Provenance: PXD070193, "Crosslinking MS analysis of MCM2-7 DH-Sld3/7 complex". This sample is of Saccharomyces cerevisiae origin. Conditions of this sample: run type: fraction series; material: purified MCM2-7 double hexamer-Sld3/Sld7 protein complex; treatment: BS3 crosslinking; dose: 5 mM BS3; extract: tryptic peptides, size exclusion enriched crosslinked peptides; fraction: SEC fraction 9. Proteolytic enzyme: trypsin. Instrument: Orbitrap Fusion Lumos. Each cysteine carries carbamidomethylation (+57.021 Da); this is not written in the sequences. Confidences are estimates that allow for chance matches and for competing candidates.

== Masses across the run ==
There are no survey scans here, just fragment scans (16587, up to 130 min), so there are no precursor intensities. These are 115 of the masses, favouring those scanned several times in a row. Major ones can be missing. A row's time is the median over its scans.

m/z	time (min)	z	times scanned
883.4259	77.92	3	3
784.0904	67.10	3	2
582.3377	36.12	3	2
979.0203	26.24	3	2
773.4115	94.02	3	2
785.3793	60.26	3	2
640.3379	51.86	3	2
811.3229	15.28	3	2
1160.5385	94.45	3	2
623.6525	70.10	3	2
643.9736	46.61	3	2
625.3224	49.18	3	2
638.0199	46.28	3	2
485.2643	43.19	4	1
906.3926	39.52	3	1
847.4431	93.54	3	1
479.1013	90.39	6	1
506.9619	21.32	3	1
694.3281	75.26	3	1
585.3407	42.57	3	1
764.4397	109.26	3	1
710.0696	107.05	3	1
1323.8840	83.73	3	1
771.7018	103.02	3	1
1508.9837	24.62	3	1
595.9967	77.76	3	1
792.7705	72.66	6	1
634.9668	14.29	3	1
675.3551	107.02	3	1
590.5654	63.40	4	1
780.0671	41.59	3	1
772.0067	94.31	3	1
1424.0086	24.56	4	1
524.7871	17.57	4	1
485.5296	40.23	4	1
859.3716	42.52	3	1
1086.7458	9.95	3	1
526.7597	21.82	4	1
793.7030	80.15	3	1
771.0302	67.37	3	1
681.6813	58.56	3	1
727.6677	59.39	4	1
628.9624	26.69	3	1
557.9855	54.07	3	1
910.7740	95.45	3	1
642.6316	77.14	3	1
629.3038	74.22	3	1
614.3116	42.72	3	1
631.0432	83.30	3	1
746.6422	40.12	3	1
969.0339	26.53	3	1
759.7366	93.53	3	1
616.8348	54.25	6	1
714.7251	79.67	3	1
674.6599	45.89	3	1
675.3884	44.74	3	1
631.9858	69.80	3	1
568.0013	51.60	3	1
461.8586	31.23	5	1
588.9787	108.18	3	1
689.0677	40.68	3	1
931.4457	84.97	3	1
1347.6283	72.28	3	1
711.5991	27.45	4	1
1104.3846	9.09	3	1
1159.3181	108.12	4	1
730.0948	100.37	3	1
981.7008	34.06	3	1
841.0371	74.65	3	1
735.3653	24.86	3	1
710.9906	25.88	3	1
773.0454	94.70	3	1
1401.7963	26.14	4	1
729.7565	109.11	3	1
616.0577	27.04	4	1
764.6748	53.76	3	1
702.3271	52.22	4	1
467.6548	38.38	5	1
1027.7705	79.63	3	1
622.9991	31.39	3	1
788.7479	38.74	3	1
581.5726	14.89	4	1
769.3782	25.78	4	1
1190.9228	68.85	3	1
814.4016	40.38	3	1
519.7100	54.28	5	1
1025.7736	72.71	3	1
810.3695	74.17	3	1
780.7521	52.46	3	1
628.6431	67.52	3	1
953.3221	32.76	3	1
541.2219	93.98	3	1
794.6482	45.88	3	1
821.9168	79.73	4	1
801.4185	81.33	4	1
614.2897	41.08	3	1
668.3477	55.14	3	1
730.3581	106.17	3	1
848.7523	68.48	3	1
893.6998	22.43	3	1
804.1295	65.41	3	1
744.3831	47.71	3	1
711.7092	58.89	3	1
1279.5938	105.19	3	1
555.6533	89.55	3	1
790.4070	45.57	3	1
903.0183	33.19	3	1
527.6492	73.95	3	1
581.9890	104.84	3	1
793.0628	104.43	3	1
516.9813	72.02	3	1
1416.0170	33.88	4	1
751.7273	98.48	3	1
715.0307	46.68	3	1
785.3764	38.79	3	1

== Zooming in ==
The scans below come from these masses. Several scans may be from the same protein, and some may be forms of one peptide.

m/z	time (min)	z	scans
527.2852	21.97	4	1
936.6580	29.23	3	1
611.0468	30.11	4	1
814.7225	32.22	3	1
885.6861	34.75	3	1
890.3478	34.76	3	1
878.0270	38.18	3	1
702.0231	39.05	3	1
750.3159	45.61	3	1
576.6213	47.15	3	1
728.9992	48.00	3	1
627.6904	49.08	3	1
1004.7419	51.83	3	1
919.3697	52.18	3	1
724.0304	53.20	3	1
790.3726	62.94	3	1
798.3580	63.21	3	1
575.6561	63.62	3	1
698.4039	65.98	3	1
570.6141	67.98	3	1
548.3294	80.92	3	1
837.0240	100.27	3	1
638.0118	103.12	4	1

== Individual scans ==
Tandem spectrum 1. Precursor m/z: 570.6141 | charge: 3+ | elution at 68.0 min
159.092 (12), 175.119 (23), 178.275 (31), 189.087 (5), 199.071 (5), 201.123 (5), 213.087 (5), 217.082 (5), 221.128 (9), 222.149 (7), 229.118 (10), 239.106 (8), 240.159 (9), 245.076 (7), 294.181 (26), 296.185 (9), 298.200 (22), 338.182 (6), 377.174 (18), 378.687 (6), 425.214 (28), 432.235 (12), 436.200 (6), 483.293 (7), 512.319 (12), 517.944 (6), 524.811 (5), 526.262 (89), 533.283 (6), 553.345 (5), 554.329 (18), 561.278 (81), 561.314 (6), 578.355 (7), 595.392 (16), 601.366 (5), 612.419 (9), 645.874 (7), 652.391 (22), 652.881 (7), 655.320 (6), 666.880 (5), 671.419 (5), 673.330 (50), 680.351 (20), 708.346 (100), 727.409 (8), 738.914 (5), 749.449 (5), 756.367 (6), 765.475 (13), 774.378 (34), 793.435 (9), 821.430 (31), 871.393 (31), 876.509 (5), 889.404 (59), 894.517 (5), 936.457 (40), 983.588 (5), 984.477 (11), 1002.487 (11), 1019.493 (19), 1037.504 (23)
Fragment annotation: {"175.119": "y1 +R", "338.182": "y2 +Y", "425.214": "y3 +S", "526.262": "y4 +T", "673.330": "y5 +F", "774.378": "y6 +T", "889.404": "y7 +D", "1002.487": "y8 +L", "432.235": "b3 +RFQ", "561.278": "b4 +E", "708.346": "b5 +F", "821.430": "b6 +L", "936.457": "b7 +D", "1037.504": "b8 +T", "655.320": "y5-H2O", "756.367": "y6-H2O", "378.687": "y6-H2O 2+", "871.393": "y7-H2O", "436.200": "y7-H2O 2+", "984.477": "y8-H2O", "1019.493": "b8-H2O", "533.283": "a4", "680.351": "a5", "793.435": "a6", "189.087": "int TS", "199.071": "int DT-H2O", "201.123": "int LD-CO", "217.082": "int DT", "229.118": "int LD"}
Likeliest peptide: RFQEFLDTFTSYR, confident, 99%
From: DNA replication licensing factor MCM3 (MCM3, P24279)

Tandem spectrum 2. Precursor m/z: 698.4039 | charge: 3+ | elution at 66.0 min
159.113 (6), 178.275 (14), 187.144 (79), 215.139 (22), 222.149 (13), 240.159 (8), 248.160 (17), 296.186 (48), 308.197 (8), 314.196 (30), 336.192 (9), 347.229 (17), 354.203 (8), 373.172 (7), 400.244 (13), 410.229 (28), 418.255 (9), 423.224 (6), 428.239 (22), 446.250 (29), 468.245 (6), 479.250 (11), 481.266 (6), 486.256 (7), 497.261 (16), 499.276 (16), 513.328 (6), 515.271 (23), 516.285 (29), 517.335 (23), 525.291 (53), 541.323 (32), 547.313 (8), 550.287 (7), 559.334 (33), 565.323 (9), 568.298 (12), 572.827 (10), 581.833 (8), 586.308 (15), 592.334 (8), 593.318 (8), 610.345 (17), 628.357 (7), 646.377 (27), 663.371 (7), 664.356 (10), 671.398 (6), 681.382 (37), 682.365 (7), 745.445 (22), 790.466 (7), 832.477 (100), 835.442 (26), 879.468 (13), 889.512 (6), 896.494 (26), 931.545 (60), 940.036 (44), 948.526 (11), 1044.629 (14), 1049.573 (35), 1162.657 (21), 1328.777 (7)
Fragment annotation: {"248.160": "y2 +TK", "347.229": "y3 +V", "517.335": "y5 +GI", "646.377": "y6 +E", "745.445": "y7 +V", "832.477": "y8 +S", "931.545": "y9 +V", "1044.629": "y10 +L", "1328.777": "y12 +NK[+42.0106]", "889.512": "y16 2+", "940.036": "y17 2+ +T", "215.139": "b2 +TL", "879.468": "b8", "1049.573": "b9 +K[+42.0106]", "525.291": "b9 2+", "1162.657": "b10 +L", "581.833": "b10 2+", "222.149": "y4-NH3 2+", "516.285": "b9-H2O 2+", "572.827": "b10-H2O 2+", "187.144": "a2", "373.172": "int SVEG"}
Likeliest peptide: TLTAQHLNK[+42.0106]LVSVEGIVTK, fairly confident, 90%
From: DNA replication licensing factor MCM3 (MCM3, P24279)

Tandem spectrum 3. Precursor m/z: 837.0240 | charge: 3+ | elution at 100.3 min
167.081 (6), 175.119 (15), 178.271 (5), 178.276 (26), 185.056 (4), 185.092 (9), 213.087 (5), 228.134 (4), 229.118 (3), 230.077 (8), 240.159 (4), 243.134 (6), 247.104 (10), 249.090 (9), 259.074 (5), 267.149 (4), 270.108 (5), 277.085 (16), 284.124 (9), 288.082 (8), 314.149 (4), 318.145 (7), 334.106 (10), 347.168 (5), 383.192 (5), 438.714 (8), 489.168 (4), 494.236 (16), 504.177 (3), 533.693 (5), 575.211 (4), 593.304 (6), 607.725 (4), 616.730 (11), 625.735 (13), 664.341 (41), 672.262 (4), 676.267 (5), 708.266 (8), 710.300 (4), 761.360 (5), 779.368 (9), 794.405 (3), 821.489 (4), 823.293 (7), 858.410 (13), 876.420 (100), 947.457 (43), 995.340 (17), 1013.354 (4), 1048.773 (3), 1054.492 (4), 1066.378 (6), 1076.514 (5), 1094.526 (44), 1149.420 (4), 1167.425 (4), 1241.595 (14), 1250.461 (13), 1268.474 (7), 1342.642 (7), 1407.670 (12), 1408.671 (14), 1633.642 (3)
Fragment annotation: {"175.119": "y1 +R", "347.168": "y3 +GD", "494.236": "y4 +F", "593.304": "y5 +V", "664.341": "y6 +A", "779.368": "y7 +D", "876.420": "y8 +P", "438.714": "y8 2+", "947.457": "y9 +A", "1094.526": "y10 +F", "1241.595": "y11 +F", "1342.642": "y12 +T", "277.085": "b2 +M[+15.9949]E", "334.106": "b3 +G", "504.177": "b5 +ST[-18.0106]", "708.266": "b7 +GF", "823.293": "b8 +D", "995.340": "b10 +GD", "1066.378": "b11 +A", "1167.425": "b12 +T", "1268.474": "b13 +T", "1633.642": "b16 +FFA", "761.360": "y7-H2O", "858.410": "y8-H2O", "1076.514": "y10-H2O", "213.087": "b2-CH4SO", "259.074": "b2-H2O", "270.108": "b3-CH4SO", "1149.420": "b12-H2O", "1250.461": "b13-H2O", "249.090": "a2", "284.124": "int APD", "288.082": "int DGD", "383.192": "int PDAV"}
Likeliest peptide: M[+15.9949]EGST[-18.0106]GFDGDATTFFAPDAVFGDR, tentative, 50%; M[+15.9949]EGS[-18.0106]TGFDGDATTFFAPDAVFGDR, doubtful, 30%; M[+15.9949]EGSTGFD[-18.0106]GDATTFFAPDAVFGDR, doubtful, 5%
Positional isomers that this scan does not fully resolve.
From: DNA replication licensing factor MCM3 (MCM3, P24279)

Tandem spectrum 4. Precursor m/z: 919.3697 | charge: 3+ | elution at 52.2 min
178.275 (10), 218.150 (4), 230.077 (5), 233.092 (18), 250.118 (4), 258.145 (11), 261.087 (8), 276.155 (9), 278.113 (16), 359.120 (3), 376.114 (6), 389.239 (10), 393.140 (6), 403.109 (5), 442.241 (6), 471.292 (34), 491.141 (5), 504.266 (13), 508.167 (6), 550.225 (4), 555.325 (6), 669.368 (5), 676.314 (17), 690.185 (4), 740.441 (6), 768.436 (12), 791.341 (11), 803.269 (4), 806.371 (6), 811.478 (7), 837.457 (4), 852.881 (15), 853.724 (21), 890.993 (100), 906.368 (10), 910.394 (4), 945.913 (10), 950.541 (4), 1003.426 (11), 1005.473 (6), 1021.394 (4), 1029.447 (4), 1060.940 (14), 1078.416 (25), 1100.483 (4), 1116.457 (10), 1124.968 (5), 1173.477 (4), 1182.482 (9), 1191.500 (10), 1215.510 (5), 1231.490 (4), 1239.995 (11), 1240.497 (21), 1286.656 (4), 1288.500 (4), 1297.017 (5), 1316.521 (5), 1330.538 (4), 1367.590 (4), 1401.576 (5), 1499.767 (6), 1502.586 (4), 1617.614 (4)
Fragment annotation: {"276.155": "y2 +EK", "389.239": "y3 +L", "504.266": "y4 +D", "676.314": "y6 +GD", "791.341": "y7 +D", "906.368": "y8 +D", "1021.394": "y9 +D", "1078.416": "y10 +G", "1191.500": "y11 +L", "852.881": "y15 2+", "910.394": "y16 2+ +D", "945.913": "y17 2+ +A", "1003.426": "y18 2+ +D", "1060.940": "y19 2+ +D", "1124.968": "y20 2+ +Q", "1182.482": "y21 2+ +D", "1239.995": "y22 2+ +D", "1297.017": "y23 2+ +N", "278.113": "b2 +YN", "393.140": "b3 +D", "508.167": "b4 +D", "258.145": "y2-H2O", "1116.457": "y20-NH3 2+", "1231.490": "y22-NH3 2+", "1288.500": "y23-NH3 2+", "261.087": "b2-NH3", "376.114": "b3-NH3", "491.141": "b4-NH3", "250.118": "a2", "230.077": "int ND", "359.120": "int DDQ", "403.109": "int GDDD", "1240.497": "y22 2+ iso1"}
Likeliest peptide: YNDDQDDADERDLLGDDDGDDLEK, confident, 99%
From: DNA replication licensing factor MCM3 (MCM3, P24279)

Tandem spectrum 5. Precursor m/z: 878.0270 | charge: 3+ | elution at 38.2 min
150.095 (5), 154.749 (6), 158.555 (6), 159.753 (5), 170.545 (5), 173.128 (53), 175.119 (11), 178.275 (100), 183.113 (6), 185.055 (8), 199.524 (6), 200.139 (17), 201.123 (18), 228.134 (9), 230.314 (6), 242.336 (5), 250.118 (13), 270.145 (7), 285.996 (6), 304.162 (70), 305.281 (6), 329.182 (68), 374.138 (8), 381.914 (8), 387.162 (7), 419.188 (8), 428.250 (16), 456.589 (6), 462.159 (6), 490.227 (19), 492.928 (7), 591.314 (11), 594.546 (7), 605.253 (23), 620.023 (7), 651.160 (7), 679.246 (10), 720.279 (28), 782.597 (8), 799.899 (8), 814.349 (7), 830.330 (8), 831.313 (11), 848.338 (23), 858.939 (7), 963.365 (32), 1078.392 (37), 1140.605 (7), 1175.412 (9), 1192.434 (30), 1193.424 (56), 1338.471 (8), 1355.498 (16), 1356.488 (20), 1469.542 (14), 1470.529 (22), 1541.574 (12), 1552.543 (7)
Fragment annotation: {"175.119": "y1 +R", "304.162": "y2 +E", "419.188": "y3 +D", "490.227": "y4 +A", "605.253": "y5 +D", "720.279": "y6 +D", "848.338": "y7 +Q", "963.365": "y8 +D", "1078.392": "y9 +D", "1192.434": "y10 +N", "1355.498": "y11 +Y", "1470.529": "y12 +N[+0.9840]", "1541.574": "y13 +A", "201.123": "b2 +SI", "329.182": "b3 +Q", "428.250": "b4 +V", "591.314": "b5 +Y", "830.330": "y7-H2O", "831.313": "y7-NH3", "1175.412": "y10-NH3", "1338.471": "y11-NH3", "183.113": "b2-H2O", "173.128": "a2", "200.139": "int QV-CO", "228.134": "int QV", "387.162": "int SNNA"}
Likeliest peptide: SIQVYNSNNAAN[+0.9840]YNDDQDDADER, doubtful, 35%; SIQVYNSN[+0.9840]NAANYNDDQDDADER, doubtful, 20%; SIQVYNSNN[+0.9840]AANYNDDQDDADER, doubtful, 15%; SIQVYN[+0.9840]SNNAANYNDDQDDADER, doubtful, 15%
Positional isomers that this scan does not fully resolve.
From: DNA replication licensing factor MCM3 (MCM3, P24279)

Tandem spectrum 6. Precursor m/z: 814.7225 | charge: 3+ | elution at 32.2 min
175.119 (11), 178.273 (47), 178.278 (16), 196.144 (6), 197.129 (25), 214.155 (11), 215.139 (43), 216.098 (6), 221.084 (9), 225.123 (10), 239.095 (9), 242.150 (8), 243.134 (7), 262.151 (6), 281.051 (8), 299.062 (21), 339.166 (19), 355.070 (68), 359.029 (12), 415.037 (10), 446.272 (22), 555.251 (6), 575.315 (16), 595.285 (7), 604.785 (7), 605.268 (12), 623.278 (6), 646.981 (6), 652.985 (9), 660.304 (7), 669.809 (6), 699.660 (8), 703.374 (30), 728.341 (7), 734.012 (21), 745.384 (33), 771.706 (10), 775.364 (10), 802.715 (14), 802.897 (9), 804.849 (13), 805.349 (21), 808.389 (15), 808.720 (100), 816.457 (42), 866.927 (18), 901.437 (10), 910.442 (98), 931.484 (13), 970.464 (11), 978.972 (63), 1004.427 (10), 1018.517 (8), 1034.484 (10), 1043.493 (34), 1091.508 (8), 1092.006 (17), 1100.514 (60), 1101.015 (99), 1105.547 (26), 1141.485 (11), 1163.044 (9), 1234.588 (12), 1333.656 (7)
Fragment annotation: {"175.119": "y1 +R", "262.151": "y2 +S", "446.272": "y4 +AL", "575.315": "y5 +E", "703.374": "y6 +Q", "816.457": "y7 +I", "931.484": "y8 +D", "1018.517": "y9 +S", "1105.547": "y10 +S", "1234.588": "y11 +E", "1333.656": "y12 +V", "745.384": "y13 2+ +R", "802.897": "y14 2+ +D", "866.927": "y15 2+ +Q", "910.442": "y16 2+ +S", "978.972": "y17 2+ +H", "1043.493": "y18 2+ +E", "1100.514": "y19 2+ +N", "734.012": "y19 3+", "771.706": "y20 3+ +I", "243.134": "b2 +Q[+0.9840]I", "623.278": "b5 +NEH", "555.251": "b9 2+", "604.785": "b10 2+ +V", "901.437": "y16-H2O 2+", "970.464": "y17-NH3 2+", "1092.006": "y19-NH3 2+", "225.123": "b2-H2O", "339.166": "b3-H2O", "605.268": "b5-H2O", "660.304": "b11-H2O 2+", "804.849": "b14-H2O 2+", "215.139": "a2", "595.285": "a5", "808.720": "p-H2O 3+", "214.155": "int IQ-CO", "216.098": "int SQ", "242.150": "int IQ", "805.349": "b14-H2O 2+ iso1", "1101.015": "y19 2+ iso1"}
Likeliest peptide: Q[+0.9840]INEHSQDRVESSDIQEALSR, fairly confident, 95%
From: DNA replication licensing factor MCM4 (MCM4, P30665)

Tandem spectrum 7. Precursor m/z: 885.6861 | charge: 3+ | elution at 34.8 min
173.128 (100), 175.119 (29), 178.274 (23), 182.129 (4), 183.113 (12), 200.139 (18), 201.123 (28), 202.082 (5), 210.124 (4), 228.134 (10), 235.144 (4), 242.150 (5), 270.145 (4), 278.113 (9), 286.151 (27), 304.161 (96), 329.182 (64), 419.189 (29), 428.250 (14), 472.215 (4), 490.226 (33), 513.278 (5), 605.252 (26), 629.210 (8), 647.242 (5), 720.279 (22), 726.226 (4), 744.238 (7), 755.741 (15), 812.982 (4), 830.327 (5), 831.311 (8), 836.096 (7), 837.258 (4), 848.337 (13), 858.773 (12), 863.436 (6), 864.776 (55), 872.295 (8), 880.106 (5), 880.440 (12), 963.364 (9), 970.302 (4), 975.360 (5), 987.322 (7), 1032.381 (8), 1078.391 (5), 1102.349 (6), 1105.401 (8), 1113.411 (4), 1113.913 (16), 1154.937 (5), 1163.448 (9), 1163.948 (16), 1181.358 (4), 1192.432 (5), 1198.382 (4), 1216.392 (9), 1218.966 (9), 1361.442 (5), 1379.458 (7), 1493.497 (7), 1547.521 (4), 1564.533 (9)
Fragment annotation: {"175.119": "y1 +R", "304.161": "y2 +E", "419.189": "y3 +D", "490.226": "y4 +A", "605.252": "y5 +D", "720.279": "y6 +D", "848.337": "y7 +Q", "963.364": "y8 +D", "1102.349": "y9 +D[+23.9581]", "1216.392": "y10 +N", "1379.458": "y11 +Y", "1493.497": "y12 +N", "1564.533": "y13 +A", "201.123": "b2 +SI", "329.182": "b3 +Q", "428.250": "b4 +V", "286.151": "y2-H2O", "472.215": "y4-H2O", "830.327": "y7-H2O", "831.311": "y7-NH3", "1198.382": "y10-H2O", "1361.442": "y11-H2O", "1547.521": "y13-NH3", "1105.401": "y19-H2O 2+", "1154.937": "y20-H2O 2+", "1218.966": "y21-H2O 2+", "183.113": "b2-H2O", "173.128": "a2", "200.139": "int QV-CO", "202.082": "int NS", "228.134": "int QV", "242.150": "int IQ", "278.113": "int YN"}
Likeliest peptide: SIQVYNSNNAANYNDDQDDADER + an aluminium ion in place of three protons (+23.958 Da) (site open), fairly confident, 90%
From: DNA replication licensing factor MCM3 (MCM3, P24279)

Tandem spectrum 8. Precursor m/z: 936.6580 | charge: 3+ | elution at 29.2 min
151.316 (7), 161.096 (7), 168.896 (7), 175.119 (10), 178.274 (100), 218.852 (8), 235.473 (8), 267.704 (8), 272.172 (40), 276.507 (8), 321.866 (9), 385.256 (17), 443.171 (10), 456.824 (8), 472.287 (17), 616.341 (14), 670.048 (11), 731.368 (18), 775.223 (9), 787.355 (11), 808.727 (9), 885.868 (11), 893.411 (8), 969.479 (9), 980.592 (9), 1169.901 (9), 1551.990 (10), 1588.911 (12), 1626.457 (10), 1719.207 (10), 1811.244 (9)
Fragment annotation: no ion series assigned
Likeliest peptide: no reliable match

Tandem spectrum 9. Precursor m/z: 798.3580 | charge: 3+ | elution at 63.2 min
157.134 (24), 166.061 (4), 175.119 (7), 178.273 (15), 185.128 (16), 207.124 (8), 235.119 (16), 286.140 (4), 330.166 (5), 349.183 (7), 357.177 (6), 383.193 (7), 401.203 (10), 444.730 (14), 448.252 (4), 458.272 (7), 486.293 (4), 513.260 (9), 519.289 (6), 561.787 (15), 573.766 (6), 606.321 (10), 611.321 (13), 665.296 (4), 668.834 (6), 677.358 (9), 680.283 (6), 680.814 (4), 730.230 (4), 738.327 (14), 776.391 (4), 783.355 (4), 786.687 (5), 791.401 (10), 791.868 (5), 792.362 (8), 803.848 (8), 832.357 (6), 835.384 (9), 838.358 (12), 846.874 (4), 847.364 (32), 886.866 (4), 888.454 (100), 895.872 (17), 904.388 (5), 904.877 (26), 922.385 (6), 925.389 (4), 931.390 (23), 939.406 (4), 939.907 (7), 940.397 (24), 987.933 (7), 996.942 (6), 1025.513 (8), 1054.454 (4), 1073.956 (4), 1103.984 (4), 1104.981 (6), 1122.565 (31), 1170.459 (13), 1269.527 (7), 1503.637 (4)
Fragment annotation: {"175.119": "y1 +R", "349.183": "y3 +SS", "448.252": "y4 +V", "519.289": "y5 +A", "606.321": "y6 +S", "677.358": "y7 +A", "791.401": "y8 +N", "888.454": "y9 +P", "444.730": "y9 2+", "1025.513": "y10 +H", "513.260": "y10 2+", "1122.565": "y11 +P", "561.787": "y11 2+", "611.321": "y12 2+ +V", "668.834": "y13 2+ +D", "791.868": "y15 2+ +MD", "835.384": "y16 2+ +S", "904.877": "y17 2+ +D[+23.9581]", "940.397": "y18 2+ +A", "996.942": "y19 2+ +L", "1054.454": "y20 2+ +D", "1104.981": "y21 2+ +T", "185.128": "b2 +AL", "401.203": "b4 +TD", "783.355": "y15-NH3 2+", "895.872": "y17-H2O 2+", "931.390": "y18-H2O 2+", "987.933": "y19-H2O 2+", "383.193": "b4-H2O", "157.134": "a2", "792.362": "p-H2O 3+", "207.124": "int PH-CO", "235.119": "int PH", "330.166": "int LTD"}
Likeliest peptide: ALTDLADSMDDVPHPNASAVSSR + an aluminium ion in place of three protons (+23.958 Da) (site open), fairly confident, 90%
From: DNA replication licensing factor MCM3 (MCM3, P24279)

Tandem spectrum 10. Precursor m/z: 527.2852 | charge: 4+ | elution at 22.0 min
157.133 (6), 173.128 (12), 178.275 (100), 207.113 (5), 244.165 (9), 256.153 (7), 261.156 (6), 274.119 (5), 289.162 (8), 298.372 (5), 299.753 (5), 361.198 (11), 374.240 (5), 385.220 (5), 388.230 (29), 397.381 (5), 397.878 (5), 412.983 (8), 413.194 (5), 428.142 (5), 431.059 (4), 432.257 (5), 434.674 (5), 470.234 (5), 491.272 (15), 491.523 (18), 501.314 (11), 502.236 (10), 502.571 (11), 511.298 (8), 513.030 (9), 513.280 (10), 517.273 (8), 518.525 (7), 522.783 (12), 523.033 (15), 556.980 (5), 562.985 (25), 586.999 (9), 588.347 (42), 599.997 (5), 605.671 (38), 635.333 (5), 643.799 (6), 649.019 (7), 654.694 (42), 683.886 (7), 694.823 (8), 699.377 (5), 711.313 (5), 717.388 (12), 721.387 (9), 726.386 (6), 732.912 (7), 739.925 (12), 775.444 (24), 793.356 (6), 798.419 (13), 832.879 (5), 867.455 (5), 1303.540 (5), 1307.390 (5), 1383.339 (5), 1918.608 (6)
Fragment annotation: {"261.156": "y2 +NK", "374.240": "y3 +L", "511.298": "y4 +H", "256.153": "y4 2+", "739.925": "y13 2+", "775.444": "y14 2+ +A", "562.985": "y15 3+ +H", "605.671": "y17 3+ +GA", "654.694": "y18 3+ +F", "491.272": "y18 4+", "513.030": "y19 4+ +S", "798.419": "b16 2+", "274.119": "b3-H2O", "522.783": "p-H2O 4+", "523.033": "p-NH3 4+", "413.194": "int FGAH", "491.523": "y18 4+ iso1", "513.280": "y19 4+ iso1"}
Likeliest peptide: GSFGAHALSPRTLTAQHLNK, fairly confident, 90%
From: DNA replication licensing factor MCM3 (MCM3, P24279)

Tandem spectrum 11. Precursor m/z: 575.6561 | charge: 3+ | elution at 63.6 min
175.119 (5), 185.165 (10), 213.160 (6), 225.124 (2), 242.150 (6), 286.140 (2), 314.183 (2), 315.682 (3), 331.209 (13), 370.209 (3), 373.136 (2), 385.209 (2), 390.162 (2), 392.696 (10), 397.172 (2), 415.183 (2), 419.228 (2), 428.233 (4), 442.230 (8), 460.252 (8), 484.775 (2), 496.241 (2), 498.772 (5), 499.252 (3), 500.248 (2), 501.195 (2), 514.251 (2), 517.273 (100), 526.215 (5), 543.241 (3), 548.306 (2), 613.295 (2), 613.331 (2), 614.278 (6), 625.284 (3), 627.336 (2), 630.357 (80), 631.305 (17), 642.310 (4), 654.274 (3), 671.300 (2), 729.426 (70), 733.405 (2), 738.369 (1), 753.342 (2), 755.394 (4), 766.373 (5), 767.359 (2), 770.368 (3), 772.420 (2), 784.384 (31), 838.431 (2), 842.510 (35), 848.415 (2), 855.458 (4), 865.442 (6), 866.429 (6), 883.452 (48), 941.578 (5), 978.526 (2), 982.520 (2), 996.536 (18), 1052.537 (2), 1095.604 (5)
Fragment annotation: {"175.119": "y1 +R", "331.209": "y3 +GV", "460.252": "y4 +E", "517.273": "y5 +G", "630.357": "y6 +L", "315.682": "y6 2+", "729.426": "y7 +V", "842.510": "y8 +I", "941.578": "y9 +V", "242.150": "b2 +LQ", "370.209": "b3 +Q", "499.252": "b4 +E", "614.278": "b5 +D", "784.384": "b6 +K[+42.0106]", "392.696": "b6 2+", "883.452": "b7 +V", "442.230": "b7 2+", "996.536": "b8 +I", "498.772": "b8 2+", "1095.604": "b9 +V", "548.306": "b9 2+", "314.183": "y3-NH3", "500.248": "y5-NH3", "613.331": "y6-NH3", "733.405": "y13-H2O 2+", "225.124": "b2-NH3", "766.373": "b6-H2O", "767.359": "b6-NH3", "865.442": "b7-H2O", "866.429": "b7-NH3", "978.526": "b8-H2O", "855.458": "a7", "185.165": "int VI-CO", "213.160": "int VI", "286.140": "int DK[+42.0106]", "373.136": "int QED", "385.209": "int DK[+42.0106]V", "397.172": "int EDK[+42.0106]-H2O", "415.183": "int EDK[+42.0106]", "501.195": "int QQED", "514.251": "int EDK[+42.0106]V", "543.241": "int QEDK[+42.0106]"}
Likeliest peptide: LQQEDK[+42.0106]VIVLGEGVR, fairly confident, 90%
From: DNA replication licensing factor MCM4 (MCM4, P30665)

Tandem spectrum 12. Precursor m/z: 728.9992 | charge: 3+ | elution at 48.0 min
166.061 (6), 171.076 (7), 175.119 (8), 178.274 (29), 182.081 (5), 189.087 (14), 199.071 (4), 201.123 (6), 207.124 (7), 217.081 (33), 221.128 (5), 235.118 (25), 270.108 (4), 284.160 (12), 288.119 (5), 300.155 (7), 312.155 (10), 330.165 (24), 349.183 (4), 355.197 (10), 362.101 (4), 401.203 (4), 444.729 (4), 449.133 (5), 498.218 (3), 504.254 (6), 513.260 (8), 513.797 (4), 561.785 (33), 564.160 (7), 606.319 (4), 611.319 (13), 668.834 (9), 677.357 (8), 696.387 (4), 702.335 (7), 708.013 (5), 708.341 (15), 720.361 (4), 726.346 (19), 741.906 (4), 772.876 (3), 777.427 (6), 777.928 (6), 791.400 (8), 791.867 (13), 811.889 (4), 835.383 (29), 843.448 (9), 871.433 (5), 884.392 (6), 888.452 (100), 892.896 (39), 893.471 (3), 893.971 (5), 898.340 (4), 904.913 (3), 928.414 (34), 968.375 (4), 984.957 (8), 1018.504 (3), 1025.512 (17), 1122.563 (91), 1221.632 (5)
Relative to scan 9, the neutral mass is about 208.08 Da lighter. The peaks in common include scan 9's y10, y10 2+, y11, y11 2+, y12 2+, y13 2+, y15 2+ and y16 2+. Moved by the same mass, divided by the ion's charge: that scan's y19 2+ to 892.896 (y17 2+ here).
Fragment annotation: {"175.119": "y1 +R", "349.183": "y3 +SS", "606.319": "y6 +SAV", "677.357": "y7 +A", "791.400": "y8 +N", "888.452": "y9 +P", "444.729": "y9 2+", "1025.512": "y10 +H", "513.260": "y10 2+", "1122.563": "y11 +P", "561.785": "y11 2+", "1221.632": "y12 +V", "611.319": "y12 2+", "668.834": "y13 2+ +D", "726.346": "y14 2+ +D", "791.867": "y15 2+ +M", "835.383": "y16 2+ +S", "892.896": "y17 2+ +D", "928.414": "y18 2+ +A", "984.957": "y19 2+ +L", "217.081": "b2 +TD", "330.165": "b3 +L", "401.203": "b4 +A", "871.433": "y9-NH3", "504.254": "y10-H2O 2+", "199.071": "b2-H2O", "312.155": "b3-H2O", "498.218": "b5-H2O", "189.087": "a2", "207.124": "int PH-CO", "235.118": "int PH", "300.155": "int DLA", "362.101": "int MDD", "449.133": "int DSMD"}
Likeliest peptide: TDLADSMDDVPHPNASAVSSR, confident, 99%
From: DNA replication licensing factor MCM3 (MCM3, P24279)

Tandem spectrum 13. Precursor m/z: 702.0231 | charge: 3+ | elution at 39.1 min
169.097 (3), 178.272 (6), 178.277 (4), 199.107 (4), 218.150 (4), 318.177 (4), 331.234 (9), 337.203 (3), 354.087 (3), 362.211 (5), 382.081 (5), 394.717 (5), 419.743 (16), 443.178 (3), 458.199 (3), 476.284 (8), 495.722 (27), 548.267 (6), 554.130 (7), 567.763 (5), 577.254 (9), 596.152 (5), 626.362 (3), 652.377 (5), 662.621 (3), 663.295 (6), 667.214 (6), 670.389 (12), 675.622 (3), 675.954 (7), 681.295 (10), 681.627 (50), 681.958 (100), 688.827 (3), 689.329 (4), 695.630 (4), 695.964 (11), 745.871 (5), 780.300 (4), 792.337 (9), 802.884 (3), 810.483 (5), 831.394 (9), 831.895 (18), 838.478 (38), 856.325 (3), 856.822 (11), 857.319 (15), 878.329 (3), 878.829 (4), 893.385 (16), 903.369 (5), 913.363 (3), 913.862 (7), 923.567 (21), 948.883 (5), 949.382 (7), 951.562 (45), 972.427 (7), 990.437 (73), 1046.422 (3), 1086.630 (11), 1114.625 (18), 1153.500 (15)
Fragment annotation: {"318.177": "y3 +GNK", "548.267": "y5 +TE", "663.295": "y6 +D", "792.337": "y7 +E", "893.385": "y8 +T", "990.437": "y9 +P", "495.722": "y9 2+", "1153.500": "y10 +Y", "577.254": "y10 2+", "670.389": "b6", "838.478": "b8 +PA", "419.743": "b8 2+", "951.562": "b9 +I", "476.284": "b9 2+", "1114.625": "b10 +Y", "972.427": "y9-H2O", "652.377": "b6-H2O", "810.483": "a8", "923.567": "a9", "1086.630": "a10", "169.097": "int PA", "199.107": "int PT", "443.178": "int PTED"}
Likeliest peptide: TTRIPTPAIYPTEDTEGNK, confident, 99%
From: DNA replication licensing factor MCM3 (MCM3, P24279)

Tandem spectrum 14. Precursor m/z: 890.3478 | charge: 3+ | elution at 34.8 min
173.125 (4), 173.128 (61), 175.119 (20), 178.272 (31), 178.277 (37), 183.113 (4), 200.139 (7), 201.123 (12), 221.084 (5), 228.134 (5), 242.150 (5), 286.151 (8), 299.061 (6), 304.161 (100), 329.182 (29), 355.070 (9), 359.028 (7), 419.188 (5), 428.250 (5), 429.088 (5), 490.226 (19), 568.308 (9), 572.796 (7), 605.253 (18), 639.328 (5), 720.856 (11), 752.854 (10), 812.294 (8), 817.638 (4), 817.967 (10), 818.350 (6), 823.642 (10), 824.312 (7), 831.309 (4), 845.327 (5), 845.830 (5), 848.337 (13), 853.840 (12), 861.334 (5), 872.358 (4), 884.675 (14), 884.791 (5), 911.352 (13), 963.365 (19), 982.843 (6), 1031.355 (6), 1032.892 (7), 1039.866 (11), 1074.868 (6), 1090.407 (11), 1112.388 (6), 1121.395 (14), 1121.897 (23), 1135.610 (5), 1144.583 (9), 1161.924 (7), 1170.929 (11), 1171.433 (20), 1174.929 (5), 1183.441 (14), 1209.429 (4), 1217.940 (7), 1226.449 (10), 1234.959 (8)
Relative to scan 7, this peptide measures about 13.99 Da heavier. Recurring here: that scan's b4, y1, y2, y3, y4, y5, y7 and y8.
Fragment annotation: {"175.119": "y1 +R", "304.161": "y2 +E", "419.188": "y3 +D", "490.226": "y4 +A", "605.253": "y5 +D", "848.337": "y7 +QD", "963.365": "y8 +D", "982.843": "y17 2+", "1039.866": "y18 2+ +N", "1121.395": "y19 2+ +Y", "1170.929": "y20 2+ +V", "1234.959": "y21 2+ +Q", "823.642": "y21 3+", "861.334": "y22 3+ +I", "201.123": "b2 +SI", "329.182": "b3 +Q", "428.250": "b4 +V", "286.151": "y2-H2O", "831.309": "y7-NH3", "1031.355": "y18-NH3 2+", "1112.388": "y19-H2O 2+", "1161.924": "y20-H2O 2+", "1226.449": "y21-NH3 2+", "183.113": "b2-H2O", "173.128": "a2", "884.675": "p-NH3 3+", "200.139": "int QV-CO", "228.134": "int QV", "242.150": "int IQ", "1121.897": "y19 2+ iso1", "1171.433": "y20 2+ iso1"}
Likeliest peptide: SIQVYNSNNAANYNDDQDDADER and a calcium ion in place of two protons (+37.947 Da), position not fixed by the fragments, fairly confident, 90%
From: DNA replication licensing factor MCM3 (MCM3, P24279)

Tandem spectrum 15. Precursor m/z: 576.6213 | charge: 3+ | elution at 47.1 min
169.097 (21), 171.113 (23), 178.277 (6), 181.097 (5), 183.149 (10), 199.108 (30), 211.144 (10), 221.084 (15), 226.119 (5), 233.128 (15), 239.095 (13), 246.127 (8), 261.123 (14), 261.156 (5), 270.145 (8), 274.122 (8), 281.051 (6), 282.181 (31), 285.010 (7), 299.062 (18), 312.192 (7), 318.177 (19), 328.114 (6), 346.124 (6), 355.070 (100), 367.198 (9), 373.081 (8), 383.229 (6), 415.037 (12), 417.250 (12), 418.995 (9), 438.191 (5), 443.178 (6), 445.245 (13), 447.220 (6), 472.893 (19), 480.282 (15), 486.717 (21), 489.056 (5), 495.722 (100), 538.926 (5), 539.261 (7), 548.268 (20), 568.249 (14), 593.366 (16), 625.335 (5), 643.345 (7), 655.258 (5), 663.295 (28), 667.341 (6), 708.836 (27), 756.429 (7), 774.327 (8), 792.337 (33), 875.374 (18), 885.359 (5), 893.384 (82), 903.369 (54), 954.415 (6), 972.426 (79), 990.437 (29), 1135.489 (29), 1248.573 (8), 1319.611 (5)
Fragment annotation: no ion series assigned
Likeliest peptide: no peptide assigned

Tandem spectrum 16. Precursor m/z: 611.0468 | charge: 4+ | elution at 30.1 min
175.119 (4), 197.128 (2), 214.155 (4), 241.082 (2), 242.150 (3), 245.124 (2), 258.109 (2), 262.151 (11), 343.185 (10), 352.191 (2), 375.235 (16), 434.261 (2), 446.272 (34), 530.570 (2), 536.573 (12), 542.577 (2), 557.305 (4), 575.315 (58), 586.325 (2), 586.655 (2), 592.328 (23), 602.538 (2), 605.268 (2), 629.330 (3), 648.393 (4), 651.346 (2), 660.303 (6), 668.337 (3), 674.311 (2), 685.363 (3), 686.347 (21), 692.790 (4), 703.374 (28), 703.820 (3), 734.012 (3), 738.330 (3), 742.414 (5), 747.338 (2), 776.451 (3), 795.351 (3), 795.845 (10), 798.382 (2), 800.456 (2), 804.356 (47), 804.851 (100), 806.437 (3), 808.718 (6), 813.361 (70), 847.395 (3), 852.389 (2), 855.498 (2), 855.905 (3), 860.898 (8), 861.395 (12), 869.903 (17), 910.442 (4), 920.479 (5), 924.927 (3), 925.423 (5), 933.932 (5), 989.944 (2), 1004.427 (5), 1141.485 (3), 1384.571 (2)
Against scan 6, this peptide measures about 0.99 Da lighter. The peaks in common include scan 6's y1, y2, y4, y5, y6, y16 2+ and y19 3+. Moved by the same mass: scan 6's b2 to 242.150.
Fragment annotation: {"175.119": "y1 +R", "262.151": "y2 +S", "375.235": "y3 +L", "446.272": "y4 +A", "575.315": "y5 +E", "703.374": "y6 +Q", "352.191": "y6 2+", "910.442": "y16 2+", "734.012": "y19 3+ +NEH", "242.150": "b2 +QI", "813.361": "b14 2+", "542.577": "b14 3+", "869.903": "b15 2+ +I", "933.932": "b16 2+ +Q", "245.124": "y2-NH3", "557.305": "y5-H2O", "685.363": "y6-H2O", "686.347": "y6-NH3", "343.185": "y6-H2O 2+", "605.268": "b5-NH3", "660.303": "b11-NH3 2+", "703.820": "b12-NH3 2+", "747.338": "b13-NH3 2+", "804.356": "b14-H2O 2+", "804.851": "b14-NH3 2+", "860.898": "b15-H2O 2+", "861.395": "b15-NH3 2+", "924.927": "b16-H2O 2+", "925.423": "b16-NH3 2+", "989.944": "b17-NH3 2+", "214.155": "a2", "258.109": "int QE"}
Likeliest peptide: QINEHSQDRVESSDIQEALSR, fairly confident, 90%
From: DNA replication licensing factor MCM4 (MCM4, P30665)

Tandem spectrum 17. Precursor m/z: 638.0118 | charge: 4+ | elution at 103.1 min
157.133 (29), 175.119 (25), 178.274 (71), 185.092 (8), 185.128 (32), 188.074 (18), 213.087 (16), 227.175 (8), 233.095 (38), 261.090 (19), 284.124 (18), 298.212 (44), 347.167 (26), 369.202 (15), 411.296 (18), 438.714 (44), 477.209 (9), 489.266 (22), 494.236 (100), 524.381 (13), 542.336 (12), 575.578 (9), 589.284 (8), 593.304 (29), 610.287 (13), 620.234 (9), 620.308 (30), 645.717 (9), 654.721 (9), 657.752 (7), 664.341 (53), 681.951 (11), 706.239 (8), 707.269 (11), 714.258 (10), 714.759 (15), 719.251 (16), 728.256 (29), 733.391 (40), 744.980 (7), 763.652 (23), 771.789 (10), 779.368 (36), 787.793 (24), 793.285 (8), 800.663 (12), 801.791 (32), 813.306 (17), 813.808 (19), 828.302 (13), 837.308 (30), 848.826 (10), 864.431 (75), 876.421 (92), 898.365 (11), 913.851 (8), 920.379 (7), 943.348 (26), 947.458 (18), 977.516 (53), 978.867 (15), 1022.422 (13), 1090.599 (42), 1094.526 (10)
Fragment annotation: {"175.119": "y1 +R", "347.167": "y3 +GD", "494.236": "y4 +F", "593.304": "y5 +V", "664.341": "y6 +A", "779.368": "y7 +D", "876.421": "y8 +P", "438.714": "y8 2+", "947.458": "y9 +A", "1094.526": "y10 +F", "920.379": "y17 2+", "1022.422": "y19 2+ +GF", "261.090": "b2 +ME", "477.209": "y4-NH3", "233.095": "a2", "284.124": "int APD"}
Likeliest peptide: MEGSTGFDGDATTFFAPDAVFGDR plus a calcium ion in place of two protons (+37.947 Da), site not determined, fairly confident, 90%
From: DNA replication licensing factor MCM3 (MCM3, P24279)

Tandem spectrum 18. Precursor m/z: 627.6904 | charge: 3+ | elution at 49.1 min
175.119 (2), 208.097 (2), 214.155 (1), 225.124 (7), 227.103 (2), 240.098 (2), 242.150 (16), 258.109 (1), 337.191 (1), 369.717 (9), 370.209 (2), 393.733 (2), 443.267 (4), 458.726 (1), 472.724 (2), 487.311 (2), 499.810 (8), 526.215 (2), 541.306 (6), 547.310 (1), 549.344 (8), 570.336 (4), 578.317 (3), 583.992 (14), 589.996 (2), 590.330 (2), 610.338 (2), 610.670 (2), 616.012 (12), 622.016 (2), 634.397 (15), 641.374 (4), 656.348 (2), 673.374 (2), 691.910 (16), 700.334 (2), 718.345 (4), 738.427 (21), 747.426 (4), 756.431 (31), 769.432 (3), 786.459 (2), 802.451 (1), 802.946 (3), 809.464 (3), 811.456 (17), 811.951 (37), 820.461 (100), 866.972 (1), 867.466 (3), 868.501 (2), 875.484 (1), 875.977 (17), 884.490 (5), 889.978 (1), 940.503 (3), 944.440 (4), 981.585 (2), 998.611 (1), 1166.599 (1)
Compared with scan 11, the neutral mass is about 156.10 Da heavier. The peaks in common include scan 11's b2, b3 and y1. Shifted by that mass, divided by the ion's charge: scan 11's y3 to 487.311 (y4 here), y5 to 673.374 (y6 here), y6 to 786.459 (y7 here), y6 2+ to 393.733 (y7 2+ here), y8 to 998.611 (y9 here).
Fragment annotation: {"175.119": "y1 +R", "487.311": "y4 +GVR", "673.374": "y6 +GE", "337.191": "y6 2+", "786.459": "y7 +L", "393.733": "y7 2+", "443.267": "y8 2+ +V", "998.611": "y9 +I", "499.810": "y9 2+", "549.344": "y10 2+ +V", "634.397": "y11 2+ +K[+42.0106]", "691.910": "y12 2+ +D", "756.431": "y13 2+ +E", "820.461": "y14 2+ +Q", "547.310": "y14 3+", "884.490": "y15 2+ +Q", "589.996": "y15 3+", "242.150": "b2 +LQ", "370.209": "b3 +Q", "656.348": "y6-NH3", "769.432": "y7-NH3", "868.501": "y8-NH3", "981.585": "y9-NH3", "747.426": "y13-H2O 2+", "811.456": "y14-H2O 2+", "811.951": "y14-NH3 2+", "875.484": "y15-H2O 2+", "875.977": "y15-NH3 2+", "225.124": "b2-NH3", "214.155": "a2", "622.016": "p-NH3 3+", "240.098": "int QE-H2O", "258.109": "int QE", "590.330": "y15 3+ iso1"}
Likeliest peptide: LQQEDK[+42.0106]VIVLGEGVRR, fairly confident, 90%
From: DNA replication licensing factor MCM4 (MCM4, P30665)

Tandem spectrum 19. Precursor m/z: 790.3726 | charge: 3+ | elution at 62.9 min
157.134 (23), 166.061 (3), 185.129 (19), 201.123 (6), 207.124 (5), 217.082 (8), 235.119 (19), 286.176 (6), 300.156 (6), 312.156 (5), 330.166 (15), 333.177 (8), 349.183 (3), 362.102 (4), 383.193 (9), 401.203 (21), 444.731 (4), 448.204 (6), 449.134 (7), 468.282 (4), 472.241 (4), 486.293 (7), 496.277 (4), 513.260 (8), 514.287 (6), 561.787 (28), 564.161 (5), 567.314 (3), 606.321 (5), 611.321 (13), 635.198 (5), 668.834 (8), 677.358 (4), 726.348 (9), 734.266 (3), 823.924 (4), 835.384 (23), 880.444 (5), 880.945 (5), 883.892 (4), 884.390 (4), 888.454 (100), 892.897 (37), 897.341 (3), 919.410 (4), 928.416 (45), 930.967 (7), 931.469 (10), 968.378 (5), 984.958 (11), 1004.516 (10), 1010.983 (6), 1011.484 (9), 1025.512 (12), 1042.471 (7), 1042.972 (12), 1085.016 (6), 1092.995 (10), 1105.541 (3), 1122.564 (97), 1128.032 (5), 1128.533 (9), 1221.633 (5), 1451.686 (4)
Relative to scan 9, the neutral mass is about 23.96 Da lighter. The peaks in common include that scan's y9 2+, y10, y10 2+, y11, y11 2+, y12 2+, y13 2+ and y16 2+. Shifted by that mass, divided by the ion's charge: that scan's y17 2+ to 892.897, y18 2+ to 928.416, y19 2+ to 984.958, y20 2+ to 1042.471, y21 2+ to 1092.995.
Fragment annotation: {"349.183": "y3 +SSR", "606.321": "y6 +SAV", "677.358": "y7 +A", "888.454": "y9 +PN", "444.731": "y9 2+", "1025.512": "y10 +H", "513.260": "y10 2+", "1122.564": "y11 +P", "561.787": "y11 2+", "1221.633": "y12 +V", "611.321": "y12 2+", "668.834": "y13 2+ +D", "1451.686": "y14 +D", "726.348": "y14 2+", "835.384": "y16 2+ +SM", "892.897": "y17 2+ +D", "928.416": "y18 2+ +A", "984.958": "y19 2+ +L", "1042.471": "y20 2+ +D", "1092.995": "y21 2+ +T", "185.129": "b2 +AL", "286.176": "b3 +T", "401.203": "b4 +D", "514.287": "b5 +L", "1105.541": "y11-NH3", "883.892": "y17-H2O 2+", "884.390": "y17-NH3 2+", "919.410": "y18-H2O 2+", "383.193": "b4-H2O", "496.277": "b5-H2O", "567.314": "b6-H2O", "157.134": "a2", "486.293": "a5", "207.124": "int PH-CO", "217.082": "int TD", "235.119": "int PH", "300.156": "int DLA", "312.156": "int DVP", "330.166": "int LTD", "362.102": "int MDD", "449.134": "int DSMD", "1042.972": "y20 2+ iso1"}
Likeliest peptide: ALTDLADSMDDVPHPNASAVSSR, confident, 99%
From: DNA replication licensing factor MCM3 (MCM3, P24279)

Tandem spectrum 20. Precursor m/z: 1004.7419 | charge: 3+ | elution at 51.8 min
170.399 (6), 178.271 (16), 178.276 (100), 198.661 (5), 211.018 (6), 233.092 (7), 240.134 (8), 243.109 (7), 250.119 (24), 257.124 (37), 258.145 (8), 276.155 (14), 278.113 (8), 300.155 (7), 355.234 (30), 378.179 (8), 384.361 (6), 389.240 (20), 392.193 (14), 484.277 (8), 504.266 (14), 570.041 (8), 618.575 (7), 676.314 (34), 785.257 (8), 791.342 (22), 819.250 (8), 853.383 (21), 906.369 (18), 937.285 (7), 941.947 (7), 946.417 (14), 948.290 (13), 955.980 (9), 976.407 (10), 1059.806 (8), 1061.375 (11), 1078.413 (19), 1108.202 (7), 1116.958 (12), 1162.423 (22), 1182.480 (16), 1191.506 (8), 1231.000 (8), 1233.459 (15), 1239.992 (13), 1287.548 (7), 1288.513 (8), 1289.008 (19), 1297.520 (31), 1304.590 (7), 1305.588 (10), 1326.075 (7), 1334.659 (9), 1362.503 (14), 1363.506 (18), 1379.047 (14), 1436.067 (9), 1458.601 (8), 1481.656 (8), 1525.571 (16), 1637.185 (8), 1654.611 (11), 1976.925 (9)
Compared with scan 4, this peptide measures about 256.12 Da heavier. The peaks in common include that scan's y4, y6, y7, y8, y10, y11, y21 2+ and y22 2+.
Fragment annotation: {"276.155": "y2 +EK", "389.240": "y3 +L", "504.266": "y4 +D", "676.314": "y6 +GD", "791.342": "y7 +D", "906.369": "y8 +D", "1078.413": "y10 +GD", "1191.506": "y11 +L", "1304.590": "y12 +L", "1182.480": "y21 2+", "1239.992": "y22 2+ +D", "257.124": "b3 +AAN", "258.145": "y2-H2O", "1287.548": "y12-NH3", "1231.000": "y22-H2O 2+", "1288.513": "y23-NH3 2+", "1289.008": "y23-NH3 2+ iso1", "1305.588": "y12 iso1"}
Likeliest peptide: AANYNDDQDDADERDLLGDDDGDDLEK, fairly confident, 90%
From: DNA replication licensing factor MCM3 (MCM3, P24279)

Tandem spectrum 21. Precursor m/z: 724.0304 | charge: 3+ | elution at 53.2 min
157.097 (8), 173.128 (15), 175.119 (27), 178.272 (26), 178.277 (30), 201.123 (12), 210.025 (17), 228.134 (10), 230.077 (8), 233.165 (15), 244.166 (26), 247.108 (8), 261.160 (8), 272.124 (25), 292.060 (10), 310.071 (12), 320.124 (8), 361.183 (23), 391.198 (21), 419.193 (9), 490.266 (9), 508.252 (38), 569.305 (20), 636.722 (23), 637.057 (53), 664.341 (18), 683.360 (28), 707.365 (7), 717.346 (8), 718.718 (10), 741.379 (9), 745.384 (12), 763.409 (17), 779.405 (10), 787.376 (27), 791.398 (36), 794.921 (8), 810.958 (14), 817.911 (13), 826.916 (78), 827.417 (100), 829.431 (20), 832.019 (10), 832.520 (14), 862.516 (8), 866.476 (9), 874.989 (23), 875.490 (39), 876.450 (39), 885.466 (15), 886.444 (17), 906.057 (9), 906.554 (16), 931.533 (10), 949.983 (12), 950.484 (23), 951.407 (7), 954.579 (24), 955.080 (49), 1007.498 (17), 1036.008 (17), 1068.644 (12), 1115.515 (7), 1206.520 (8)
Fragment annotation: {"490.266": "y8 2+", "569.305": "y10 2+ +TG", "683.360": "y12 2+ +LD", "791.398": "y14 2+ +TD", "826.916": "y15 2+ +A", "876.450": "y16 2+ +V", "949.983": "y17 2+ +F", "1007.498": "y18 2+ +D", "1036.008": "y19 2+ +G", "157.097": "b2 +VG", "272.124": "b3 +D", "419.193": "b4 +F", "817.911": "y15-H2O 2+", "391.198": "a4", "320.124": "int GDF", "827.417": "y15 2+ iso1", "950.484": "y17 2+ iso1"}
Likeliest peptide: VGDFVATDLDTGRPSTTVRY, fairly confident, 90%

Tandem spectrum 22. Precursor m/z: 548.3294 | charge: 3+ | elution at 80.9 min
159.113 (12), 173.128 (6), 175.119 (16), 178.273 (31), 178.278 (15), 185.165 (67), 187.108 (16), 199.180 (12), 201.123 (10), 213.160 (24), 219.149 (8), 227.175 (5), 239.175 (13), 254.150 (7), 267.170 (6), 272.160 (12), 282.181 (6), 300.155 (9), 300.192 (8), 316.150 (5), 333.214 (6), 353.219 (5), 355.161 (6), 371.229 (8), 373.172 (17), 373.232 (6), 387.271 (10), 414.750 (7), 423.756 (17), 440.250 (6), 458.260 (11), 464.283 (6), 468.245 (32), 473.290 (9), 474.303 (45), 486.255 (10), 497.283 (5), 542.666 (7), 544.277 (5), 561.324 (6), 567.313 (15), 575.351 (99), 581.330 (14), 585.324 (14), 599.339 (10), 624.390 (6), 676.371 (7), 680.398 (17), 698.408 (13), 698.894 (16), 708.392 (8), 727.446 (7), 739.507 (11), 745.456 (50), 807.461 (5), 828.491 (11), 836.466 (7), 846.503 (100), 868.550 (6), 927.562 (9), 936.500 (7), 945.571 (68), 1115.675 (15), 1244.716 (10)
Fragment annotation: {"175.119": "y1 +R", "387.271": "y3 +LV", "474.303": "y4 +S", "575.351": "y5 +T", "745.456": "y6 +K[+42.0106]", "373.232": "y6 2+", "846.503": "y7 +T", "423.756": "y7 2+", "945.571": "y8 +V", "473.290": "y8 2+", "1115.675": "y10 +GI", "1244.716": "y11 +E", "213.160": "b2 +LV", "300.192": "b3 +S", "585.324": "b6 +VEG", "698.408": "b7 +I", "727.446": "y6-H2O", "828.491": "y7-H2O", "414.750": "y7-H2O 2+", "927.562": "y8-H2O", "464.283": "y8-H2O 2+", "282.181": "b3-H2O", "567.313": "b6-H2O", "680.398": "b7-H2O", "185.165": "a2", "159.113": "int VS-CO", "173.128": "int VT-CO", "187.108": "int VS", "201.123": "int VT", "254.150": "int TK[+42.0106]-H2O", "272.160": "int TK[+42.0106]", "300.155": "int EGI", "316.150": "int SVE", "353.219": "int VTK[+42.0106]-H2O", "371.229": "int VTK[+42.0106]", "373.172": "int SVEG"}
Likeliest peptide: LVSVEGIVTK[+42.0106]TSLVR, confident, 99%
From: DNA replication licensing factor MCM3 (MCM3, P24279)

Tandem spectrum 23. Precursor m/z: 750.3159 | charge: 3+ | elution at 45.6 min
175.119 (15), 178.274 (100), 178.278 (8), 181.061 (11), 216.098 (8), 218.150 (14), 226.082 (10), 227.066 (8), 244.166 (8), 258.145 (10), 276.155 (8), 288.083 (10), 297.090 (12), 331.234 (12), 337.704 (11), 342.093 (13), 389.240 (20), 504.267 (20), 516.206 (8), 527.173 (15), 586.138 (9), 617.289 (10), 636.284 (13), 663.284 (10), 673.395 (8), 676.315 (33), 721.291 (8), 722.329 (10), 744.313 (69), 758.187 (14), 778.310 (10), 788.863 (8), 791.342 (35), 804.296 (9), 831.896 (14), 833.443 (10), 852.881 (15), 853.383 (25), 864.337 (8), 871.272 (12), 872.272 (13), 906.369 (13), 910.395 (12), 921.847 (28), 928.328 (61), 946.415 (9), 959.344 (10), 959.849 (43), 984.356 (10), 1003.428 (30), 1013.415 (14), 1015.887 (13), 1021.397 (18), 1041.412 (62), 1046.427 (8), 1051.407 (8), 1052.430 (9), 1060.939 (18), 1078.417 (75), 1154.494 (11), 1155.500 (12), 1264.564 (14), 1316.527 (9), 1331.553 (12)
Compared with scan 4, the neutral mass is about 507.16 Da lighter. Recurring here: that scan's y7, y8, y9, y10, y15 2+, y16 2+, y18 2+ and y19 2+.
Fragment annotation: {"276.155": "y2 +EK", "389.240": "y3 +L", "504.267": "y4 +D", "676.315": "y6 +GD", "791.342": "y7 +D", "906.369": "y8 +D", "1021.397": "y9 +D", "1078.417": "y10 +G", "852.881": "y15 2+", "910.395": "y16 2+ +D", "1003.428": "y18 2+ +DA", "1060.939": "y19 2+ +D", "258.145": "y2-H2O", "1052.430": "y19-NH3 2+", "226.082": "b2-H2O", "227.066": "b2-NH3", "342.093": "b3-NH3", "527.173": "b5-H2O", "928.328": "b8-NH3", "1041.412": "b9-NH3", "1154.494": "b10-NH3", "663.284": "b12-H2O 2+", "721.291": "b13-NH3 2+", "778.310": "b14-H2O 2+", "864.337": "b16-H2O 2+", "921.847": "b17-H2O 2+", "216.098": "a2", "744.313": "p-H2O 3+", "288.083": "int GDD", "516.206": "int DERD", "853.383": "y15 2+ iso1", "1155.500": "b10-NH3 iso1"}
Likeliest peptide: QDDADERDLLGDDDGDDLEK, confident, 99%
From: DNA replication licensing factor MCM3 (MCM3, P24279)

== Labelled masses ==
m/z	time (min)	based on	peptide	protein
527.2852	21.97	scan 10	GSFGAHALSPRTLTAQHLNK	MCM3
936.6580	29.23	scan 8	no label	-
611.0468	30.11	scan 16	QINEHSQDRVESSDIQEALSR	MCM4
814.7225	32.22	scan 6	Q[+0.9840]INEHSQDRVESSDIQEALSR	MCM4
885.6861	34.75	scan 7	SIQVYNSNNAANYNDDQDDADER, carrying an aluminium ion in place of three protons (+23.958 Da) at an undetermined site	MCM3
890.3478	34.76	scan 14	SIQVYNSNNAANYNDDQDDADER plus a calcium ion in place of two protons (+37.947 Da), site not determined	MCM3
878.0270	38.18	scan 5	SIQVYNSNNAAN[+0.9840]YNDDQDDADER (site uncertain)	MCM3
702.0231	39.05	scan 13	TTRIPTPAIYPTEDTEGNK	MCM3
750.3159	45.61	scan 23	QDDADERDLLGDDDGDDLEK	MCM3
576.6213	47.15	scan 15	no label	-
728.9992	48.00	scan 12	TDLADSMDDVPHPNASAVSSR	MCM3
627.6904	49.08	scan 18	LQQEDK[+42.0106]VIVLGEGVRR	MCM4
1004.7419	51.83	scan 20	AANYNDDQDDADERDLLGDDDGDDLEK	MCM3
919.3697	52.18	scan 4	YNDDQDDADERDLLGDDDGDDLEK	MCM3
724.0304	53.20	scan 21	VGDFVATDLDTGRPSTTVRY	-
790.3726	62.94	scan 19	ALTDLADSMDDVPHPNASAVSSR	MCM3
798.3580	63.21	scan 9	ALTDLADSMDDVPHPNASAVSSR with an aluminium ion in place of three protons (+23.958 Da); the site is not settled	MCM3
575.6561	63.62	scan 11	LQQEDK[+42.0106]VIVLGEGVR	MCM4
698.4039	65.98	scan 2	TLTAQHLNK[+42.0106]LVSVEGIVTK	MCM3
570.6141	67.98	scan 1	RFQEFLDTFTSYR	MCM3
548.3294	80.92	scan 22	LVSVEGIVTK[+42.0106]TSLVR	MCM3
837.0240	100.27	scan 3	M[+15.9949]EGST[-18.0106]GFDGDATTFFAPDAVFGDR (site uncertain)	MCM3
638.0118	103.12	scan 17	MEGSTGFDGDATTFFAPDAVFGDR + a calcium ion in place of two protons (+37.947 Da) (site open)	MCM3

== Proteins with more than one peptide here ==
- Scans 1, 2, 3, 4, 5, 7, 9, 10, 12, 13, 14, 17, 19, 20, 22 and 23: 12 peptides of DNA replication licensing factor MCM3 (MCM3, P24279). These scans cover residues 1-24, 27-39, 44-79, 128-150, 159-193 and 222-240 of its 971 residues.
- Scans 6, 11, 16 and 18: 3 peptides of DNA replication licensing factor MCM4 (MCM4, P30665). These scans cover residues 889-925 of its 933 residues.